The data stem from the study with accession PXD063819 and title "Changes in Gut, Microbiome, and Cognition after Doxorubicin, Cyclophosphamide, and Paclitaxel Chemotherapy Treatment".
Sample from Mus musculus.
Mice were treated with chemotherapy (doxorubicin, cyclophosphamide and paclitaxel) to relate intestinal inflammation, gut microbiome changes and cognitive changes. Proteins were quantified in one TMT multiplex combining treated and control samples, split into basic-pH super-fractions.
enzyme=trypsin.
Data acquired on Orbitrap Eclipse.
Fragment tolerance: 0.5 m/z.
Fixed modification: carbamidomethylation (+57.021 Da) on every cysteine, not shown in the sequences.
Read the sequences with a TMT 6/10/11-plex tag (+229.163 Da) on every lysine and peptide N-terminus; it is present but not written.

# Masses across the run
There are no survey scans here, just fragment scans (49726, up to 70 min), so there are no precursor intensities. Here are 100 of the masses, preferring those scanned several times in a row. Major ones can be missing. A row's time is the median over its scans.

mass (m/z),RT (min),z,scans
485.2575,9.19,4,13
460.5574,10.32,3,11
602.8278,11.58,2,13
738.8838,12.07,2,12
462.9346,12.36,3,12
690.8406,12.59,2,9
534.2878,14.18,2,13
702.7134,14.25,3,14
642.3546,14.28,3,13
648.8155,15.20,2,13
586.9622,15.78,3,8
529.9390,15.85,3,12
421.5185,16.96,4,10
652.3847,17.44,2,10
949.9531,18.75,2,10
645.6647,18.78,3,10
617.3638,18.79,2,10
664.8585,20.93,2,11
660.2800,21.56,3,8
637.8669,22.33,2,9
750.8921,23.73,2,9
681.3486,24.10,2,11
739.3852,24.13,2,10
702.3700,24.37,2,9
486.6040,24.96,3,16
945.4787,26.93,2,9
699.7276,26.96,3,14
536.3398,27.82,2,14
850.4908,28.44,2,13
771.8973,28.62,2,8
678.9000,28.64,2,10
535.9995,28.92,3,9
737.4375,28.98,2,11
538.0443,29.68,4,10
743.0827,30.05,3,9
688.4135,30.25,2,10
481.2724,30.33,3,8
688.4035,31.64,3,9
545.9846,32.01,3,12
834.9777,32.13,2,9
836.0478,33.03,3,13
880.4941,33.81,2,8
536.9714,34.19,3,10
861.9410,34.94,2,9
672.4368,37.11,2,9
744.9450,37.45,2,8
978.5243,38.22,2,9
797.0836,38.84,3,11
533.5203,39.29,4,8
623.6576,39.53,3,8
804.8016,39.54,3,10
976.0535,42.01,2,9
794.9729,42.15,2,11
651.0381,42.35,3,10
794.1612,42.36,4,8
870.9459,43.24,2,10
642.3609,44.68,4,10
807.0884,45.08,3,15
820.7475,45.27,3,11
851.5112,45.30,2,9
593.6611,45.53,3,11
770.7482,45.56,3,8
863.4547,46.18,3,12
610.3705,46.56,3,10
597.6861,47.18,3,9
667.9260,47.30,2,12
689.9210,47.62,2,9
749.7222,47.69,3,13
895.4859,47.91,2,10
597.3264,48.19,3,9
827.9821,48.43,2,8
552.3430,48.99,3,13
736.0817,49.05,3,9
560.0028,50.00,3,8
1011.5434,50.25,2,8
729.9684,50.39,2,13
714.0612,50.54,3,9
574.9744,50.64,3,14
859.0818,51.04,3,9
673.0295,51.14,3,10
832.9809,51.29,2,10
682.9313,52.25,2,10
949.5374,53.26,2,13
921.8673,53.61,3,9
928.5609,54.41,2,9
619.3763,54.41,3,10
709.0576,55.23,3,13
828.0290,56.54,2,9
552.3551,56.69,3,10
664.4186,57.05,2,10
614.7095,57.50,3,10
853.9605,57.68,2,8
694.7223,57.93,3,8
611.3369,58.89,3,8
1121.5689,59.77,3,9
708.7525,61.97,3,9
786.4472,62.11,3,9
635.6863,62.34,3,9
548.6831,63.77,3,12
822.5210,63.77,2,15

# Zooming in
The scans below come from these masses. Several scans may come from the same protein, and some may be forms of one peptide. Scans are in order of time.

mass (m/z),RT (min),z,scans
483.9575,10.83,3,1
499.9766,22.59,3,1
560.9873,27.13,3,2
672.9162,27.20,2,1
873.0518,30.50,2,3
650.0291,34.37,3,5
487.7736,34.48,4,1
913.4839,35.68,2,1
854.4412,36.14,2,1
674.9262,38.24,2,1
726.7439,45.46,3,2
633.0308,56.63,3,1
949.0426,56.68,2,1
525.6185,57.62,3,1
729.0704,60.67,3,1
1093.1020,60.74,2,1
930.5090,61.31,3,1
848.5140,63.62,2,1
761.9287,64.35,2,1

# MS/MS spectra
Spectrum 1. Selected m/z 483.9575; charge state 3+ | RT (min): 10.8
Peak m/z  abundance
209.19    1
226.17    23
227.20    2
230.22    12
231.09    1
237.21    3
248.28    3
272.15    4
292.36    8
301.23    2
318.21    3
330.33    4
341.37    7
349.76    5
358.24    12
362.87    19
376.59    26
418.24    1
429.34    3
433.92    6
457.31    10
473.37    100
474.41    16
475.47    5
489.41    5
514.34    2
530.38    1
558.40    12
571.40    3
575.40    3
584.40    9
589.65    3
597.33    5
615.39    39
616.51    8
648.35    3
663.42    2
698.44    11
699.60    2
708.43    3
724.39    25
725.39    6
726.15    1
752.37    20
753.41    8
Annotation:
473.37 → y(2) +PK
237.21 → y(2) 2+
698.44 → y(4) +PQ
349.76 → y(4) 2+
358.24 → b(1) +Q
457.31 → b(2) +V
558.40 → b(3) +T
615.39 → b(4) +G
752.37 → b(5) +H
376.59 → b(5) 2+
489.41 → b(7) 2+ +PQ
584.40 → y(3)-NH3
597.33 → b(4)-H2O
330.33 → a(1)
429.34 → a(2)
474.41 → y(2) iso1
616.51 → b(4) iso1
699.60 → y(4) iso1
753.41 → b(5) iso1
Rank 1: QVTGHPQPK (almost certain)
Source protein: Myosin XVB (Myo15b, I7HPW8)

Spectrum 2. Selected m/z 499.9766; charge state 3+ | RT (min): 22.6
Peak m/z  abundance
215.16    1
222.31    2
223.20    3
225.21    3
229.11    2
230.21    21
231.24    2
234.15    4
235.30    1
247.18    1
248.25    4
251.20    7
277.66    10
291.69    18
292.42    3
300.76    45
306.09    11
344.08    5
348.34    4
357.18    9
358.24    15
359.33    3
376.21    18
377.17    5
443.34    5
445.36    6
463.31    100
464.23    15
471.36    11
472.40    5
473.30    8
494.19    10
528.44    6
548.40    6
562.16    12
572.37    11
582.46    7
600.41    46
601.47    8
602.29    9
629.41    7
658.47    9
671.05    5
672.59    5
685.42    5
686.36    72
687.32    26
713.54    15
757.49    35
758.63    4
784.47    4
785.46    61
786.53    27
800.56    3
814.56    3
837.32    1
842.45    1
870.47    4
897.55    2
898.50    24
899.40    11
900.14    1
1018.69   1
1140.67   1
Annotation:
376.21 → y(1) +K
463.31 → y(2) +S
600.41 → y(3) +H
300.76 → y(3) 2+
713.54 → y(4) +L
357.18 → y(4) 2+
1140.67 → y(9)
358.24 → b(1) +Q
471.36 → b(2) +L
572.37 → b(3) +T
629.41 → b(4) +G
686.36 → b(5) +G
785.46 → b(6) +V
898.50 → b(7) +L
445.36 → y(2)-H2O
443.34 → a(2)
562.16 → b(9) 2+ or y(9)-H2O 2+
494.19 → p-H2O 3+
377.17 → y(1) iso1
464.23 → y(2) iso1
601.47 → y(3) iso1
687.32 → b(5) iso1
786.53 → b(6) iso1
899.40 → b(7) iso1
Rank 1: QLTGGVLHSK (almost certain)
Source protein: 5'-3' exonuclease PLD4 (Pld4, Q8BG07)

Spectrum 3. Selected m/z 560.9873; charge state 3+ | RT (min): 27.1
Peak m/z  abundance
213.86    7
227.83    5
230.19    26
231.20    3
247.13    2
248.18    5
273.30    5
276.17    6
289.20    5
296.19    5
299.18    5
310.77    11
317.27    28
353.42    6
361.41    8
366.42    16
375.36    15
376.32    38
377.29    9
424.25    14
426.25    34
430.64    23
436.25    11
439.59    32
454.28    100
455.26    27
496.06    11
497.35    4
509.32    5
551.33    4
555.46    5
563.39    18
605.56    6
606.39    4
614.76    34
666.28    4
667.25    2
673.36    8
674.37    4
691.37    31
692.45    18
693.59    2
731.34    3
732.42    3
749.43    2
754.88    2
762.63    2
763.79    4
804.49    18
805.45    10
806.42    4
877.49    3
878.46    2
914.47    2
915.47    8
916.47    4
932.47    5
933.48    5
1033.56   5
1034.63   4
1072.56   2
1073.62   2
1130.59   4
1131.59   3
Annotation:
376.32 → y(1) +K
691.37 → y(3) +EW
804.49 → y(4) +L
932.47 → y(5) +Q
1033.56 → y(6) +T
1130.59 → y(7) +P
614.76 → y(8) 2+ +P
317.27 → b(1) +S
454.28 → b(2) +H
227.83 → b(2) 2+
551.33 → b(3) +P
276.17 → b(3) 2+
749.43 → b(5) +PT
375.36 → b(5) 2+
877.49 → b(6) +Q
439.59 → b(6) 2+
496.06 → b(7) 2+ +L
673.36 → y(3)-H2O
436.25 → b(2)-H2O
366.42 → b(5)-H2O 2+
289.20 → a(1)
426.25 → a(2)
377.29 → y(1) iso1
455.26 → b(2) iso1
692.45 → y(3) iso1
805.45 → y(4) iso1
878.46 → b(6) iso1
1131.59 → y(7) iso1
Rank 1: SHPPTQLEWK (almost certain)
Source protein: Myosin XVB (Myo15b, I7HPW8)

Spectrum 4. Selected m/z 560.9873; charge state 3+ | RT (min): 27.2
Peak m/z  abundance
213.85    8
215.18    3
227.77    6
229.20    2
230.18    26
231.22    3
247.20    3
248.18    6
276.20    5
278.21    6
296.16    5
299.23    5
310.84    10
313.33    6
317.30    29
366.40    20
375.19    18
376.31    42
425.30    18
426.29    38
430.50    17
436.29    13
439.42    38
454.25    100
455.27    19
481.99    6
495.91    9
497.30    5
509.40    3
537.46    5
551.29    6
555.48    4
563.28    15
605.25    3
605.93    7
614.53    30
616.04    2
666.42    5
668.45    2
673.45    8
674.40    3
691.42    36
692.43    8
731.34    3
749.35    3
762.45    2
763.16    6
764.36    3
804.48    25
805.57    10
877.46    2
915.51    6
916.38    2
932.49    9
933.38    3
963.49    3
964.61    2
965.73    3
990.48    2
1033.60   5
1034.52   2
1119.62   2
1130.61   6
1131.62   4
The same precursor as scan 3 and at about the same time. Shared peaks include scan 3's b(7) 2+, y(1), y(3), y(4), y(5), y(6), y(7) and y(8) 2+.
Annotation:
376.31 → y(1) +K
691.42 → y(3) +EW
804.48 → y(4) +L
932.49 → y(5) +Q
1033.60 → y(6) +T
1130.61 → y(7) +P
614.53 → y(8) 2+ +P
317.30 → b(1) +S
454.25 → b(2) +H
227.77 → b(2) 2+
551.29 → b(3) +P
276.20 → b(3) 2+
749.35 → b(5) +PT
375.19 → b(5) 2+
877.46 → b(6) +Q
439.42 → b(6) 2+
990.48 → b(7) +L
495.91 → b(7) 2+
1119.62 → b(8) +E
673.45 → y(3)-H2O
915.51 → y(5)-NH3
436.29 → b(2)-H2O
366.40 → b(5)-H2O 2+
430.50 → b(6)-H2O 2+
426.29 → a(2)
455.27 → b(2) iso1
692.43 → y(3) iso1
805.57 → y(4) iso1
916.38 → y(5)-NH3 iso1
933.38 → y(5) iso1
1034.52 → y(6) iso1
1131.62 → y(7) iso1
Rank 1: SHPPTQLEWK (almost certain)
Source protein: Myosin XVB (Myo15b, I7HPW8)

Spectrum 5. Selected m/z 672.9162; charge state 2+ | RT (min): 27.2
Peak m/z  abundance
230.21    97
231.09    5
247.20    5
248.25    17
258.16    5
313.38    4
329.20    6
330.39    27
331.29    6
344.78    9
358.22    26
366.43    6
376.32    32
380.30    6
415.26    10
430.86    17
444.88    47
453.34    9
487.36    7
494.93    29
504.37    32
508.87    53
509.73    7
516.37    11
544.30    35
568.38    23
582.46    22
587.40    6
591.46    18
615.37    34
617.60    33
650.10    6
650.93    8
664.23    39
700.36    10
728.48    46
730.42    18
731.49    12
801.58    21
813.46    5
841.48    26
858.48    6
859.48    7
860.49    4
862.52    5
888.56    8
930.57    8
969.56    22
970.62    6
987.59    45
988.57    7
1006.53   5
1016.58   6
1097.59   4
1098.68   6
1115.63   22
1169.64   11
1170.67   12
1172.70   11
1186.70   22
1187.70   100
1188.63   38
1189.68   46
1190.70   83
Annotation:
376.32 → y(1) +K
504.37 → y(2) +Q
617.60 → y(3) +L
730.42 → y(4) +L
801.58 → y(5) +A
930.57 → y(6) +E
987.59 → y(7) +G
358.22 → b(1) +Q
415.26 → b(2) +G
544.30 → b(3) +E
615.37 → b(4) +A
728.48 → b(5) +L
841.48 → b(6) +L
969.56 → b(7) +Q
487.36 → y(2)-NH3
330.39 → a(1)
516.37 → a(3)
587.40 → a(4)
813.46 → a(6)
664.23 → p-H2O 2+
988.57 → y(7) iso1
Rank 1: QGEALLQK (almost certain)
Source protein: 5'-3' exonuclease PLD4 (Pld4, Q8BG07)

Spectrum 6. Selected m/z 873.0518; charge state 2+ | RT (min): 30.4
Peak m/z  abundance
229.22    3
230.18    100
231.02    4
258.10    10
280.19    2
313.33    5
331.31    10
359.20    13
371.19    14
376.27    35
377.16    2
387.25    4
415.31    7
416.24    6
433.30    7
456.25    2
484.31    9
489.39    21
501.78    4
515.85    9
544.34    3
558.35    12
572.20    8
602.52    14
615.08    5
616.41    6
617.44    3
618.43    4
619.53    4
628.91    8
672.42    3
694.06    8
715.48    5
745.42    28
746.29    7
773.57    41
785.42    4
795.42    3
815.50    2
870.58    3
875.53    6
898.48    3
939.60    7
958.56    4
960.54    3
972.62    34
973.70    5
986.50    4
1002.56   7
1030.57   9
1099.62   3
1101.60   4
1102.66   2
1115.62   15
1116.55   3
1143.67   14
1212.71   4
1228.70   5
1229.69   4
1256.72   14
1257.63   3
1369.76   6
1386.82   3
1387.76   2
Annotation:
376.27 → y(1) +K
489.39 → y(2) +I
602.52 → y(3) +I
715.48 → y(4) +I
875.53 → y(5) +C
972.62 → y(6) +P
1386.82 → y(8) +GK
694.06 → y(8) 2+
359.20 → b(1) +E
416.24 → b(2) +G
773.57 → b(3) +K
870.58 → b(4) +P
1030.57 → b(5) +C
515.85 → b(5) 2+
1143.67 → b(6) +I
1256.72 → b(7) +I
1369.76 → b(8) +I
331.31 → a(1)
745.42 → a(3)
1002.56 → a(5)
1115.62 → a(6)
377.16 → y(1) iso1
973.70 → y(6) iso1
1257.63 → b(7) iso1
1387.76 → y(8) iso1
Rank 1: EGKPCIIIK (almost certain)
Source protein: Sodium/potassium-transporting ATPase subunit beta-1 (Atp1b1, P14094)

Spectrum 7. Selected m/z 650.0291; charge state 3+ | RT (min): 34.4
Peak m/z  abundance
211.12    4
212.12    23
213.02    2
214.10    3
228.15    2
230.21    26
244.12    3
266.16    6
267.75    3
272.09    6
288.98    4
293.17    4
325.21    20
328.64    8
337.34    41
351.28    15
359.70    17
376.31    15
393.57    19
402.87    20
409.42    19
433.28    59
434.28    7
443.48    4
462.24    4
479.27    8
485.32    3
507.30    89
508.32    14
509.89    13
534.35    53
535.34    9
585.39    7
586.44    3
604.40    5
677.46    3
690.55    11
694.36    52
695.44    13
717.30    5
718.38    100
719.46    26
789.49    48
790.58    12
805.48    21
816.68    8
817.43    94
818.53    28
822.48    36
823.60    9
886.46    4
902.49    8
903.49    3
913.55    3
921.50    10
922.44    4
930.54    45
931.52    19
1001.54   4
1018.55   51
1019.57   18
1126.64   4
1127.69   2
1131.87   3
Annotation:
376.31 → y(1) +K
433.28 → y(2) +G
534.35 → y(3) +T
267.75 → y(3) 2+
694.36 → y(4) +C
822.48 → y(5) +Q
921.50 → y(6) +V
1018.55 → y(7) +P
509.89 → y(7) 2+
507.30 → b(2) +YN
604.40 → b(3) +P
718.38 → b(4) +N
359.70 → b(4) 2+
817.43 → b(5) +V
409.42 → b(5) 2+
930.54 → b(6) +L
1126.64 → b(8) +PV
805.48 → y(5)-NH3
1001.54 → y(7)-NH3
913.55 → b(6)-NH3
479.27 → a(2)
789.49 → a(5)
434.28 → y(2) iso1
508.32 → b(2) iso1
535.34 → y(3) iso1
695.44 → y(4) iso1
719.46 → b(4) iso1
818.53 → b(5) iso1
823.60 → y(5) iso1
922.44 → y(6) iso1
931.52 → b(6) iso1
1019.57 → y(7) iso1
1127.69 → b(8) iso1
Rank 1: YNPNVLPVQCTGK (almost certain)
Source protein: Sodium/potassium-transporting ATPase subunit beta-1 (Atp1b1, P14094)

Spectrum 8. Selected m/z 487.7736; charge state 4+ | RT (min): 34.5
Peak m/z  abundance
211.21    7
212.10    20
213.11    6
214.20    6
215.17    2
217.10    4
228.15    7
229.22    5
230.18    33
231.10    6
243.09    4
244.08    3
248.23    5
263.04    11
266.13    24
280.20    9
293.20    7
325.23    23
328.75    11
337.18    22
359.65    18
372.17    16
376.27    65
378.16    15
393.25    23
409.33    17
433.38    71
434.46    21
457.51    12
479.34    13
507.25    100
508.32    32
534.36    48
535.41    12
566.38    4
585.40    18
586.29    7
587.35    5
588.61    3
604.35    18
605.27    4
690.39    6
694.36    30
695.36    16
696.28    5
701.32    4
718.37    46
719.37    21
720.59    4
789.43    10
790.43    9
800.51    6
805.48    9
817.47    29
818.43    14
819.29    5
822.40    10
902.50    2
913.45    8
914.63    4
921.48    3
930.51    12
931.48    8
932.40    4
Same neutral mass as scan 7, in a different charge state and at about the same time. The peaks in common include scan 7's b(5), b(6), y(1), y(2), y(3), y(4), y(5) and y(6).
Annotation:
376.27 → y(1) +K
433.38 → y(2) +G
534.36 → y(3) +T
694.36 → y(4) +C
822.40 → y(5) +Q
921.48 → y(6) +V
566.38 → y(8) 2+ +LP
393.25 → b(1) +Y
507.25 → b(2) +N
604.35 → b(3) +P
718.37 → b(4) +N
817.47 → b(5) +V
930.51 → b(6) +L
701.32 → b(4)-NH3
800.51 → b(5)-NH3
479.34 → a(2)
690.39 → a(4)
789.43 → a(5)
434.46 → y(2) iso1
508.32 → b(2) iso1
535.41 → y(3) iso1
605.27 → b(3) iso1
695.36 → y(4) iso1
719.37 → b(4) iso1
818.43 → b(5) iso1
931.48 → b(6) iso1
Rank 1: YNPNVLPVQCTGK (almost certain)
Source protein: Sodium/potassium-transporting ATPase subunit beta-1 (Atp1b1, P14094)

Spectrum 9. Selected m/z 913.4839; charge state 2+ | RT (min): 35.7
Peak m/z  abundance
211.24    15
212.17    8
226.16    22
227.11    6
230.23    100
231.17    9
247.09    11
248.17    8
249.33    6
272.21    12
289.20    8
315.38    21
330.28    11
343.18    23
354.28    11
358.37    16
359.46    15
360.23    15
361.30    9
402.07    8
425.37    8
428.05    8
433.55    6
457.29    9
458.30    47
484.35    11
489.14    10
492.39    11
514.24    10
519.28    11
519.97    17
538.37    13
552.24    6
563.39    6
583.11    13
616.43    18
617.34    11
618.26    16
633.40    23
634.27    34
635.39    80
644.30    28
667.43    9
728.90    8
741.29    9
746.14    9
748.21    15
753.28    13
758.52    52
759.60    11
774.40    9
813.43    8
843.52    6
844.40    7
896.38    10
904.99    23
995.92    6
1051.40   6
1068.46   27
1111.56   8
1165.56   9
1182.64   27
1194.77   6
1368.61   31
Annotation:
289.20 → y(2) +NR
402.07 → y(3) +I
843.52 → y(7)
1068.46 → y(9) +PQ
1368.61 → y(12) +GEN
343.18 → b(1) +L
458.30 → b(2) +D
758.52 → b(5) +GEN
1111.56 → b(8) +PQQ
514.24 → y(4)-NH3
1051.40 → y(9)-NH3
741.29 → b(5)-NH3
315.38 → a(1)
616.43 → a(4)
644.30 → y(5) or b(4)
1165.56 → b(9)-NH3 or y(10)-NH3
1182.64 → y(10) or b(9)
759.60 → b(5) iso1
Rank 1: LDGENPQQALEINR (almost certain)
Source protein: Myosin XVB (Myo15b, I7HPW8)

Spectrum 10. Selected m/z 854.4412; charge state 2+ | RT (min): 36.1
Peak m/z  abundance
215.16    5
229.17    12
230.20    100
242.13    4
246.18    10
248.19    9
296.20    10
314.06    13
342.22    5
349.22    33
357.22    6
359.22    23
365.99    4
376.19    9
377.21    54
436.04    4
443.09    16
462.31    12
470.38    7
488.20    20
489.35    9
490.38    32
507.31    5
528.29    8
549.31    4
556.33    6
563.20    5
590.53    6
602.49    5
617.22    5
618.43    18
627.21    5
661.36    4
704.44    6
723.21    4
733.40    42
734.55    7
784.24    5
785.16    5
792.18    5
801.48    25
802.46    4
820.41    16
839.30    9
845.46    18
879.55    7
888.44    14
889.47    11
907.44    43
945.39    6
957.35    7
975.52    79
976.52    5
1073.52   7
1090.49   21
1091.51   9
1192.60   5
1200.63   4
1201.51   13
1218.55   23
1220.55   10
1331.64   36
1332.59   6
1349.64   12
Annotation:
246.18 → y(2) +AR
359.22 → y(3) +L
617.22 → y(5) +EE
704.44 → y(6) +S
801.48 → y(7) +P
888.44 → y(8) +S
975.52 → y(9) +S
1090.49 → y(10) +D
1218.55 → y(11) +Q
1331.64 → y(12) +L
377.21 → b(1) +F
490.38 → b(2) +L
618.43 → b(3) +Q
733.40 → b(4) +D
820.41 → b(5) +S
907.44 → b(6) +S
1220.55 → b(9) +PSE
1349.64 → b(10) +E
229.17 → y(2)-NH3
342.22 → y(3)-NH3
470.38 → y(4)-H2O
1200.63 → y(11)-H2O
1201.51 → y(11)-NH3
349.22 → a(1)
462.31 → a(2)
590.53 → a(3)
879.55 → a(6)
1192.60 → a(9)
488.20 → y(4) or y(9) 2+
845.46 → p-H2O 2+
734.55 → b(4) iso1
Rank 1: FLQDSSPSEELAR (almost certain)
Source protein: Myosin XVB (Myo15b, I7HPW8)

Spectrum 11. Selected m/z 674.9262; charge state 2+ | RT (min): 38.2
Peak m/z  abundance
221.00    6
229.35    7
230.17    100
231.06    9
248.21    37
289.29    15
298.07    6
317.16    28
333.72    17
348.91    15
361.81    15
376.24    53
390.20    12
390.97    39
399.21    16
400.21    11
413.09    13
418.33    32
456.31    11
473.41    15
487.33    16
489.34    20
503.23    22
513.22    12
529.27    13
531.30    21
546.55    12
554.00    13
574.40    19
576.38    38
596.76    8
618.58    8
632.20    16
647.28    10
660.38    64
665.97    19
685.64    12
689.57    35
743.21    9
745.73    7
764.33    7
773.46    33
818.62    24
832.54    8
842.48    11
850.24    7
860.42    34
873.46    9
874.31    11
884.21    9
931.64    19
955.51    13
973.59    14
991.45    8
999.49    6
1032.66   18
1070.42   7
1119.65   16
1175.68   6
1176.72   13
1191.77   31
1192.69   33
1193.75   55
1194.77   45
Annotation:
376.24 → y(1) +K
489.34 → y(2) +L
576.38 → y(3) +S
689.57 → y(4) +L
818.62 → y(5) +E
931.64 → y(6) +L
1032.66 → y(7) +T
317.16 → b(1) +S
418.33 → b(2) +T
531.30 → b(3) +L
660.38 → b(4) +E
773.46 → b(5) +L
860.42 → b(6) +S
973.59 → b(7) +L
842.48 → b(6)-H2O
955.51 → b(7)-H2O
289.29 → a(1)
390.20 → a(2)
832.54 → a(6)
665.97 → p-H2O 2+
Rank 1: STLELSLK (almost certain)
Source protein: Myosin XVB (Myo15b, I7HPW8)

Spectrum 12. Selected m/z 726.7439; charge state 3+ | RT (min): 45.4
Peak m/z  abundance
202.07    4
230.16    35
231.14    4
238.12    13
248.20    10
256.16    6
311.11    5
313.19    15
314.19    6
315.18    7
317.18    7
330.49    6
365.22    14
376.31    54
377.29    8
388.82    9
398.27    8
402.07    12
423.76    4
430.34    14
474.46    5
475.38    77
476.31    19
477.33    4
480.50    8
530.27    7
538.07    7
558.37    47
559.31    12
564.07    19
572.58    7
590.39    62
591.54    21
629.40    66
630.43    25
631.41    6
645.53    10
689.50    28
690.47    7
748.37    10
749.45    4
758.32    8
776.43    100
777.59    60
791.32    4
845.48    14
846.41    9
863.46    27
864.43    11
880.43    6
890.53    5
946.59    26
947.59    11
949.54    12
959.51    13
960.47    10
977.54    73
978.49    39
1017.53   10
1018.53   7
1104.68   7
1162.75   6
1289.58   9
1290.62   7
Annotation:
376.31 → y(1) +K
475.38 → y(2) +V
238.12 → y(2) 2+
590.39 → y(3) +D
689.50 → y(4) +V
946.59 → y(7) +GIS
1017.53 → y(8) +A
1104.68 → y(9) +S
317.18 → b(1) +S
430.34 → b(2) +L
558.37 → b(3) +Q
629.40 → b(4) +A
315.18 → b(4) 2+
863.46 → b(6) +FS
977.54 → b(7) +N
538.07 → b(8) 2+ +P
1289.58 → b(11) +SAG
645.53 → b(11) 2+
845.48 → b(6)-H2O
959.51 → b(7)-H2O
530.27 → a(3)
949.54 → a(7)
388.82 → y(5) 2+ or b(5) 2+
776.43 → b(5) or y(5)
377.29 → y(1) iso1
476.31 → y(2) iso1
559.31 → b(3) iso1
591.54 → y(3) iso1
630.43 → b(4) iso1
690.47 → y(4) iso1
846.41 → b(6)-H2O iso1
864.43 → b(6) iso1
947.59 → y(7) iso1
978.49 → b(7) iso1
1018.53 → y(8) iso1
1290.62 → b(11) iso1
Rank 1: SLQAFSNPSAGISVDVK (almost certain)
Source protein: 5'-3' exonuclease PLD4 (Pld4, Q8BG07)

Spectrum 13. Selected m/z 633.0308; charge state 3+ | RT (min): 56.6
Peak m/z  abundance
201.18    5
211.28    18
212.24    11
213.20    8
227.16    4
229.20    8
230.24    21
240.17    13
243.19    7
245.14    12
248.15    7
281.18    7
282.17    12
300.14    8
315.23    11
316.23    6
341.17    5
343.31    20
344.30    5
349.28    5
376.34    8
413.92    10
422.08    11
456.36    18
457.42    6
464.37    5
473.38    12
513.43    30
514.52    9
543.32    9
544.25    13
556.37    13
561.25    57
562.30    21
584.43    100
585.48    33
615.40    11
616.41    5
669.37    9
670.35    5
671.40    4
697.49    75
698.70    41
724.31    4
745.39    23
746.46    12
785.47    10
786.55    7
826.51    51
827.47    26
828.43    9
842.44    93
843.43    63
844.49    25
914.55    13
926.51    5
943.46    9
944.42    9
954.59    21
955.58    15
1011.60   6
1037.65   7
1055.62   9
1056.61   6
Annotation:
464.37 → y(4)
561.25 → y(5) +P
281.18 → y(5) 2+
745.39 → y(7) +LA
842.44 → y(8) +P
422.08 → y(8) 2+
943.46 → y(9) +T
343.31 → b(1) +L
456.36 → b(2) +L
513.43 → b(3) +G
584.43 → b(4) +A
697.49 → b(5) +L
826.51 → b(6) +E
954.59 → b(7) +Q
1055.62 → b(8) +T
669.37 → b(11) 2+ +PLA
245.14 → y(2)-NH3
543.32 → y(5)-H2O
544.25 → y(5)-NH3
1037.65 → b(8)-H2O
556.37 → a(4)
315.23 → a(1) or y(3)-H2O
457.42 → b(2) iso1
514.52 → b(3) iso1
562.30 → y(5) iso1
585.48 → b(4) iso1
746.46 → y(7) iso1
827.47 → b(6) iso1
843.43 → y(8) iso1
955.58 → b(7) iso1
1056.61 → b(8) iso1
Rank 1: LLGALEQTPLAPMASR (almost certain)
Source protein: Myosin XVB (Myo15b, I7HPW8)

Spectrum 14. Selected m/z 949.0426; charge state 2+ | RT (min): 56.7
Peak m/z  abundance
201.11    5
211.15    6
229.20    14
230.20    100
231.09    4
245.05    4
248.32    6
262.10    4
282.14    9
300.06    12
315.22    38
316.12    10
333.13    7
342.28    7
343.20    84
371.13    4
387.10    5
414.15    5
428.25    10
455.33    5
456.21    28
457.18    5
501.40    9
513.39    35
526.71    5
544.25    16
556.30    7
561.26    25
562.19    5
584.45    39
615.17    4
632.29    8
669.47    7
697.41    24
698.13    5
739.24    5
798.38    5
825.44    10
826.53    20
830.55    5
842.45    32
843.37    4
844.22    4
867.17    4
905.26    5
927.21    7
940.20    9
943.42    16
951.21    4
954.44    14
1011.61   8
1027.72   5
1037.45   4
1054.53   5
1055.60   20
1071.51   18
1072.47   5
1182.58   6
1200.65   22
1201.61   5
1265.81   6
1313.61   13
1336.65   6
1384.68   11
Same neutral mass as scan 13, in a different charge state and at about the same time. The peaks in common include scan 13's b(4), b(5), b(6), b(7), b(8), y(5), y(8) and y(9).
Annotation:
262.10 → y(2) +SR
333.13 → y(3) +A
561.26 → y(5) +PM
632.29 → y(6) +A
842.45 → y(8) +PL
943.42 → y(9) +T
1071.51 → y(10) +Q
1200.65 → y(11) +E
1313.61 → y(12) +L
1384.68 → y(13) +A
343.20 → b(1) +L
456.21 → b(2) +L
513.39 → b(3) +G
584.45 → b(4) +A
697.41 → b(5) +L
826.53 → b(6) +E
954.44 → b(7) +Q
1055.60 → b(8) +T
1265.81 → b(10) +PL
1336.65 → b(11) +A
245.05 → y(2)-NH3
544.25 → y(5)-NH3
615.17 → y(6)-NH3
825.44 → y(8)-NH3
1054.53 → y(10)-NH3
1182.58 → y(11)-H2O
315.22 → a(1)
428.25 → a(2)
556.30 → a(4)
669.47 → a(5)
940.20 → p-H2O 2+
457.18 → b(2) iso1
562.19 → y(5) iso1
843.37 → y(8) iso1
1072.47 → y(10) iso1
1201.61 → y(11) iso1
Rank 1: LLGALEQTPLAPMASR (almost certain)
Source protein: Myosin XVB (Myo15b, I7HPW8)

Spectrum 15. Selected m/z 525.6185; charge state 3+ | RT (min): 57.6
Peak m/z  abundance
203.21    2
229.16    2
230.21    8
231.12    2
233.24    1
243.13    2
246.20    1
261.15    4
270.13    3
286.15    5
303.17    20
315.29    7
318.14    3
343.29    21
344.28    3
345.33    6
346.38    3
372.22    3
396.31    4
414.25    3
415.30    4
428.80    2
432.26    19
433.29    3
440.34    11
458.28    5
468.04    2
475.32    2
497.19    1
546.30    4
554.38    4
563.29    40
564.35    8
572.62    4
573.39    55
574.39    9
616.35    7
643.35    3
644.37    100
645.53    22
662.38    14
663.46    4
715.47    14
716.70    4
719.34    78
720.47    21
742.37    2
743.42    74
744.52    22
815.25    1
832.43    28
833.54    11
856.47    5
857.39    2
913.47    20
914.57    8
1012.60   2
Annotation:
246.20 → y(2) +AR
303.17 → y(3) +G
432.26 → y(4) +E
563.29 → y(5) +M
662.38 → y(6) +V
719.34 → y(7) +G
832.43 → y(8) +L
345.33 → b(1) +D
458.28 → b(2) +L
573.39 → b(3) +D
644.37 → b(4) +A
743.42 → b(5) +V
856.47 → b(6) +L
428.80 → b(6) 2+
1012.60 → b(8) +GV
229.16 → y(2)-NH3
286.15 → y(3)-NH3
414.25 → y(4)-H2O
415.30 → y(4)-NH3
546.30 → y(5)-NH3
440.34 → b(2)-H2O
715.47 → a(5)
913.47 → b(7) or y(9)-H2O
433.29 → y(4) iso1
564.35 → y(5) iso1
574.39 → b(3) iso1
645.53 → b(4) iso1
663.46 → y(6) iso1
720.47 → y(7) iso1
744.52 → b(5) iso1
833.54 → y(8) iso1
857.39 → b(6) iso1
Rank 1: DLDAVLGVMEGAR (almost certain)
Source protein: 5'-3' exonuclease PLD4 (Pld4, Q8BG07)

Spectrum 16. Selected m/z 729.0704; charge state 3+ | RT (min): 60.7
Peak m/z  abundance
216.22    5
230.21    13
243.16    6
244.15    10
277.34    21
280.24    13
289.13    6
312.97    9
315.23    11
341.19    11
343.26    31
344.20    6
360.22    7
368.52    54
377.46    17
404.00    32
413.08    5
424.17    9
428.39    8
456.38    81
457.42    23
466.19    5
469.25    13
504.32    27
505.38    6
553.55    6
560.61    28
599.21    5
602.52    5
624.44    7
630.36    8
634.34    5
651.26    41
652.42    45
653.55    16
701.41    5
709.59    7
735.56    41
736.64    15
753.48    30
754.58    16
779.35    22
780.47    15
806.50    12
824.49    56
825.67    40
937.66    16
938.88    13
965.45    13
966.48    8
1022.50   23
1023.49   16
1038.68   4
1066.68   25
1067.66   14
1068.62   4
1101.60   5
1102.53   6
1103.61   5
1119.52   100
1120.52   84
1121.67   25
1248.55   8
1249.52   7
Annotation:
289.13 → y(3) +GGR
360.22 → y(4) +A
504.32 → y(6) +GS
651.26 → y(7) +F
779.35 → y(8) +Q
965.45 → y(9) +W
1022.50 → y(10) +G
1119.52 → y(11) +P
560.61 → y(11) 2+
1248.55 → y(12) +E
343.26 → b(1) +L
456.38 → b(2) +L
277.34 → b(3) 2+ +P
652.42 → b(4) +V
753.48 → b(5) +T
377.46 → b(5) 2+
824.49 → b(6) +A
937.66 → b(7) +L
1066.68 → b(8) +E
1101.60 → y(11)-H2O
1102.53 → y(11)-NH3
735.56 → b(5)-H2O
806.50 → b(6)-H2O
315.23 → a(1)
428.39 → a(2)
624.44 → a(4)
1038.68 → a(8)
457.42 → b(2) iso1
505.38 → y(6) iso1
653.55 → b(4) iso1
736.64 → b(5)-H2O iso1
754.58 → b(5) iso1
966.48 → y(9) iso1
1023.49 → y(10) iso1
1067.66 → b(8) iso1
1103.61 → y(11)-NH3 iso1
1120.52 → y(11) iso1
1249.52 → y(12) iso1
Rank 1: LLPVTALEPGWQFGSAGGR (almost certain)
Source protein: Myosin XVB (Myo15b, I7HPW8)

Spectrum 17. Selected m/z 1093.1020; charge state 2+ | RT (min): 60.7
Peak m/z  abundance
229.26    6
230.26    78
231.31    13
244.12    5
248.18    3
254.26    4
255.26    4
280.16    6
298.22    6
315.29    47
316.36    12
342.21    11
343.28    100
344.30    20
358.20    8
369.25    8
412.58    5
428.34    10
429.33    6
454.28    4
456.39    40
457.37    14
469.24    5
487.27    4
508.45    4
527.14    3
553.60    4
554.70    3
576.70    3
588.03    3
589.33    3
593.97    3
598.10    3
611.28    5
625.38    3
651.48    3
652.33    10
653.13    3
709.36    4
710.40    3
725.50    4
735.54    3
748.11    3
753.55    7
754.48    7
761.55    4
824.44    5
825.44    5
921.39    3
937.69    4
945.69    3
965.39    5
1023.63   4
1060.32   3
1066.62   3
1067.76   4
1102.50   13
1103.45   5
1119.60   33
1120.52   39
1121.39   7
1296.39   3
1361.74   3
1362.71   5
Same neutral mass as scan 16, in a different charge state and at about the same time. Shared peaks include that scan's b(2), b(4), b(5), b(6), b(7), b(8), y(7) and y(11).
Annotation:
651.48 → y(7)
1119.60 → y(11)
1361.74 → y(13) +LE
343.28 → b(1) +L
456.39 → b(2) +L
652.33 → b(4) +PV
753.55 → b(5) +T
824.44 → b(6) +A
937.69 → b(7) +L
1066.62 → b(8) +E
342.21 → y(4)-H2O
487.27 → y(6)-NH3
1102.50 → y(11)-NH3
735.54 → b(5)-H2O
315.29 → a(1)
428.34 → a(2)
725.50 → a(5)
457.37 → b(2) iso1
1103.45 → y(11)-NH3 iso1
Rank 1: LLPVTALEPGWQFGSAGGR (almost certain)
Source protein: Myosin XVB (Myo15b, I7HPW8)

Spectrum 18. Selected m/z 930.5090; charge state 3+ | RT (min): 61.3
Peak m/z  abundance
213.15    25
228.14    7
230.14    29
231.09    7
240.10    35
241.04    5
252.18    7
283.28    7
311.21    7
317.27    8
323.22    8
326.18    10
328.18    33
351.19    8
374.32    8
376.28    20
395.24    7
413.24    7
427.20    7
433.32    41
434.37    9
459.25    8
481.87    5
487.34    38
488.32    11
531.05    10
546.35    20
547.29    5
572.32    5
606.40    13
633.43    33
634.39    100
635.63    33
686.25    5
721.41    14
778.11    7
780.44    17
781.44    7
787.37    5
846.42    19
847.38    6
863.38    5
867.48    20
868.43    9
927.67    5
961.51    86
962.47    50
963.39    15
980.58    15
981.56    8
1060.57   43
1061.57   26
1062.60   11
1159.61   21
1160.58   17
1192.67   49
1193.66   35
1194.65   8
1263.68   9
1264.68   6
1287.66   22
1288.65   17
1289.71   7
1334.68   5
Annotation:
376.28 → y(1) +K
433.32 → y(2) +G
546.35 → y(3) +L
633.43 → y(4) +S
780.44 → y(5) +F
867.48 → y(6) +S
980.58 → y(7) +L
1192.67 → y(9) +PD
1263.68 → y(10) +A
1334.68 → y(11) +A
374.32 → b(2) +SG
487.34 → b(3) +L
634.39 → b(4) +F
846.42 → b(6) +PD
961.51 → b(7) +D
1060.57 → b(8) +V
1159.61 → b(9) +V
1287.66 → b(10) +Q
459.25 → a(3)
606.40 → a(4)
434.37 → y(2) iso1
488.32 → b(3) iso1
547.29 → y(3) iso1
781.44 → y(5) iso1
847.38 → b(6) iso1
868.43 → y(6) iso1
962.47 → b(7) iso1
981.56 → y(7) iso1
1061.57 → b(8) iso1
1160.58 → b(9) iso1
1193.66 → y(9) iso1
1264.68 → y(10) iso1
1288.65 → b(10) iso1
Rank 1: SGLFPDDVVQPAAAPDLSFSLGK (almost certain)
Source protein: Myosin XVB (Myo15b, I7HPW8)

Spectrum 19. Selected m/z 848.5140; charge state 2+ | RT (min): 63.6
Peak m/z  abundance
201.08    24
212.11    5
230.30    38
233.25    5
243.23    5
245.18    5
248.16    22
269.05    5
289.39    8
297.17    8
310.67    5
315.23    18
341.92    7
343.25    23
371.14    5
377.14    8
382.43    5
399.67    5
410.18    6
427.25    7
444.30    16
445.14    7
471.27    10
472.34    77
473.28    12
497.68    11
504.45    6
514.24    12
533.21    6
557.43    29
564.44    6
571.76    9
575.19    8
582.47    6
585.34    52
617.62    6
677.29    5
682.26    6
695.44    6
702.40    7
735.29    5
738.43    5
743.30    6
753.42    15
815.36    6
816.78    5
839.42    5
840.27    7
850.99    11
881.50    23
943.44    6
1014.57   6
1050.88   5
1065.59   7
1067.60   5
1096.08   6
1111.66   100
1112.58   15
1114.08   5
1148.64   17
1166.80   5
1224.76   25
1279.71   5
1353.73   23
Annotation:
702.40 → y(6)
1014.57 → y(9) +AQL
1111.66 → y(10) +P
1224.76 → y(11) +I
1353.73 → y(12) +E
343.25 → b(1) +L
585.34 → b(3) +EI
753.42 → b(5) +PA
881.50 → b(6) +Q
1065.59 → b(8) +LA
1166.80 → b(9) +T
1279.71 → b(10) +L
1148.64 → b(9)-H2O
315.23 → a(1)
444.30 → a(2)
557.43 → a(3)
472.34 → b(2) or y(8) 2+
1112.58 → y(10) iso1
Rank 1: LEIPAQLATLLER (almost certain)
Source protein: Myosin XVB (Myo15b, I7HPW8)

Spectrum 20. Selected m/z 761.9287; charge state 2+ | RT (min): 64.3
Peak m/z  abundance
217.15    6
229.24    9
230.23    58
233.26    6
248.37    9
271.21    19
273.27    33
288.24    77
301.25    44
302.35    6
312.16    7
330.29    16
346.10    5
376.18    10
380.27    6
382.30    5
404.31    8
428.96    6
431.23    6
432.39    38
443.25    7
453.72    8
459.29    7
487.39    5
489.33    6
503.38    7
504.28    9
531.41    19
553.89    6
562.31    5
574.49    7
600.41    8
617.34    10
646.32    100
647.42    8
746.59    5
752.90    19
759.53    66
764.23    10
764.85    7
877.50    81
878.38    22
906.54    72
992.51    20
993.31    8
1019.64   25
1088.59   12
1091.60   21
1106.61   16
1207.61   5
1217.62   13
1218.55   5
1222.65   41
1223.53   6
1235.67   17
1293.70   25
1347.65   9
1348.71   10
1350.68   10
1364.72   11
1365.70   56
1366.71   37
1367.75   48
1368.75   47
Annotation:
288.24 → y(2) +LR
504.28 → y(4) +SE
617.34 → y(5) +L
877.50 → y(7) +LF
992.51 → y(8) +D
1091.60 → y(9) +V
1222.65 → y(10) +M
301.25 → b(1) +A
432.39 → b(2) +M
531.41 → b(3) +V
646.32 → b(4) +D
759.53 → b(5) +L
906.54 → b(6) +F
1019.64 → b(7) +L
1106.61 → b(8) +S
1235.67 → b(9) +E
1348.71 → b(10) +L
271.21 → y(2)-NH3
487.39 → y(4)-NH3
600.41 → y(5)-NH3
746.59 → y(6)-H2O
1088.59 → b(8)-H2O
1217.62 → b(9)-H2O
273.27 → a(1)
404.31 → a(2)
503.38 → a(3)
1207.61 → a(9)
752.90 → p-H2O 2+
647.42 → b(4) iso1
878.38 → y(7) iso1
1218.55 → b(9)-H2O iso1
1223.53 → y(10) iso1
Rank 1: AMVDLFLSELR (almost certain)
Source protein: Myosin XVB (Myo15b, I7HPW8)

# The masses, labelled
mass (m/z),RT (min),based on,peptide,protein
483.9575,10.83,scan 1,QVTGHPQPK,Myo15b
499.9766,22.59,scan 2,QLTGGVLHSK,Pld4
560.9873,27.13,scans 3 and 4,SHPPTQLEWK,Myo15b
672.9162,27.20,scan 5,QGEALLQK,Pld4
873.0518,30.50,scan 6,EGKPCIIIK,Atp1b1
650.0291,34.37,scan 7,YNPNVLPVQCTGK,Atp1b1
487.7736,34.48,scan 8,YNPNVLPVQCTGK,Atp1b1
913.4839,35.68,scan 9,LDGENPQQALEINR,Myo15b
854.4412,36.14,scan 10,FLQDSSPSEELAR,Myo15b
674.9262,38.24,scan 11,STLELSLK,Myo15b
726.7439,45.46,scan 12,SLQAFSNPSAGISVDVK,Pld4
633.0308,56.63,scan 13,LLGALEQTPLAPMASR,Myo15b
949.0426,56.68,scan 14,LLGALEQTPLAPMASR,Myo15b
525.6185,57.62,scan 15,DLDAVLGVMEGAR,Pld4
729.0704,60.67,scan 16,LLPVTALEPGWQFGSAGGR,Myo15b
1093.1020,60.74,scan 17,LLPVTALEPGWQFGSAGGR,Myo15b
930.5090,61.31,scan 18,SGLFPDDVVQPAAAPDLSFSLGK,Myo15b
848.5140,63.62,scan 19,LEIPAQLATLLER,Myo15b
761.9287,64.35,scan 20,AMVDLFLSELR,Myo15b

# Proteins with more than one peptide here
- Scans 1, 3, 4, 9, 10, 11, 13, 14, 16, 17, 18, 19 and 20: 10 peptides of Myosin XVB (Myo15b, I7HPW8). These scans cover residues 1428-1440, 1504-1517, 1615-1640, 2395-2402, 2418-2428, 2458-2499, 2650-2658 and 2687-2699 of its 3033 residues.
- Scans 2, 5, 12 and 15: 4 peptides of 5'-3' exonuclease PLD4 (Pld4, Q8BG07). These scans cover residues 154-161, 205-214, 318-330 and 391-407 of its 503 residues.
- Scans 6, 7 and 8: 2 peptides of Sodium/potassium-transporting ATPase subunit beta-1 (Atp1b1, P14094). These scans cover residues 171-179 and 205-217 of its 304 residues.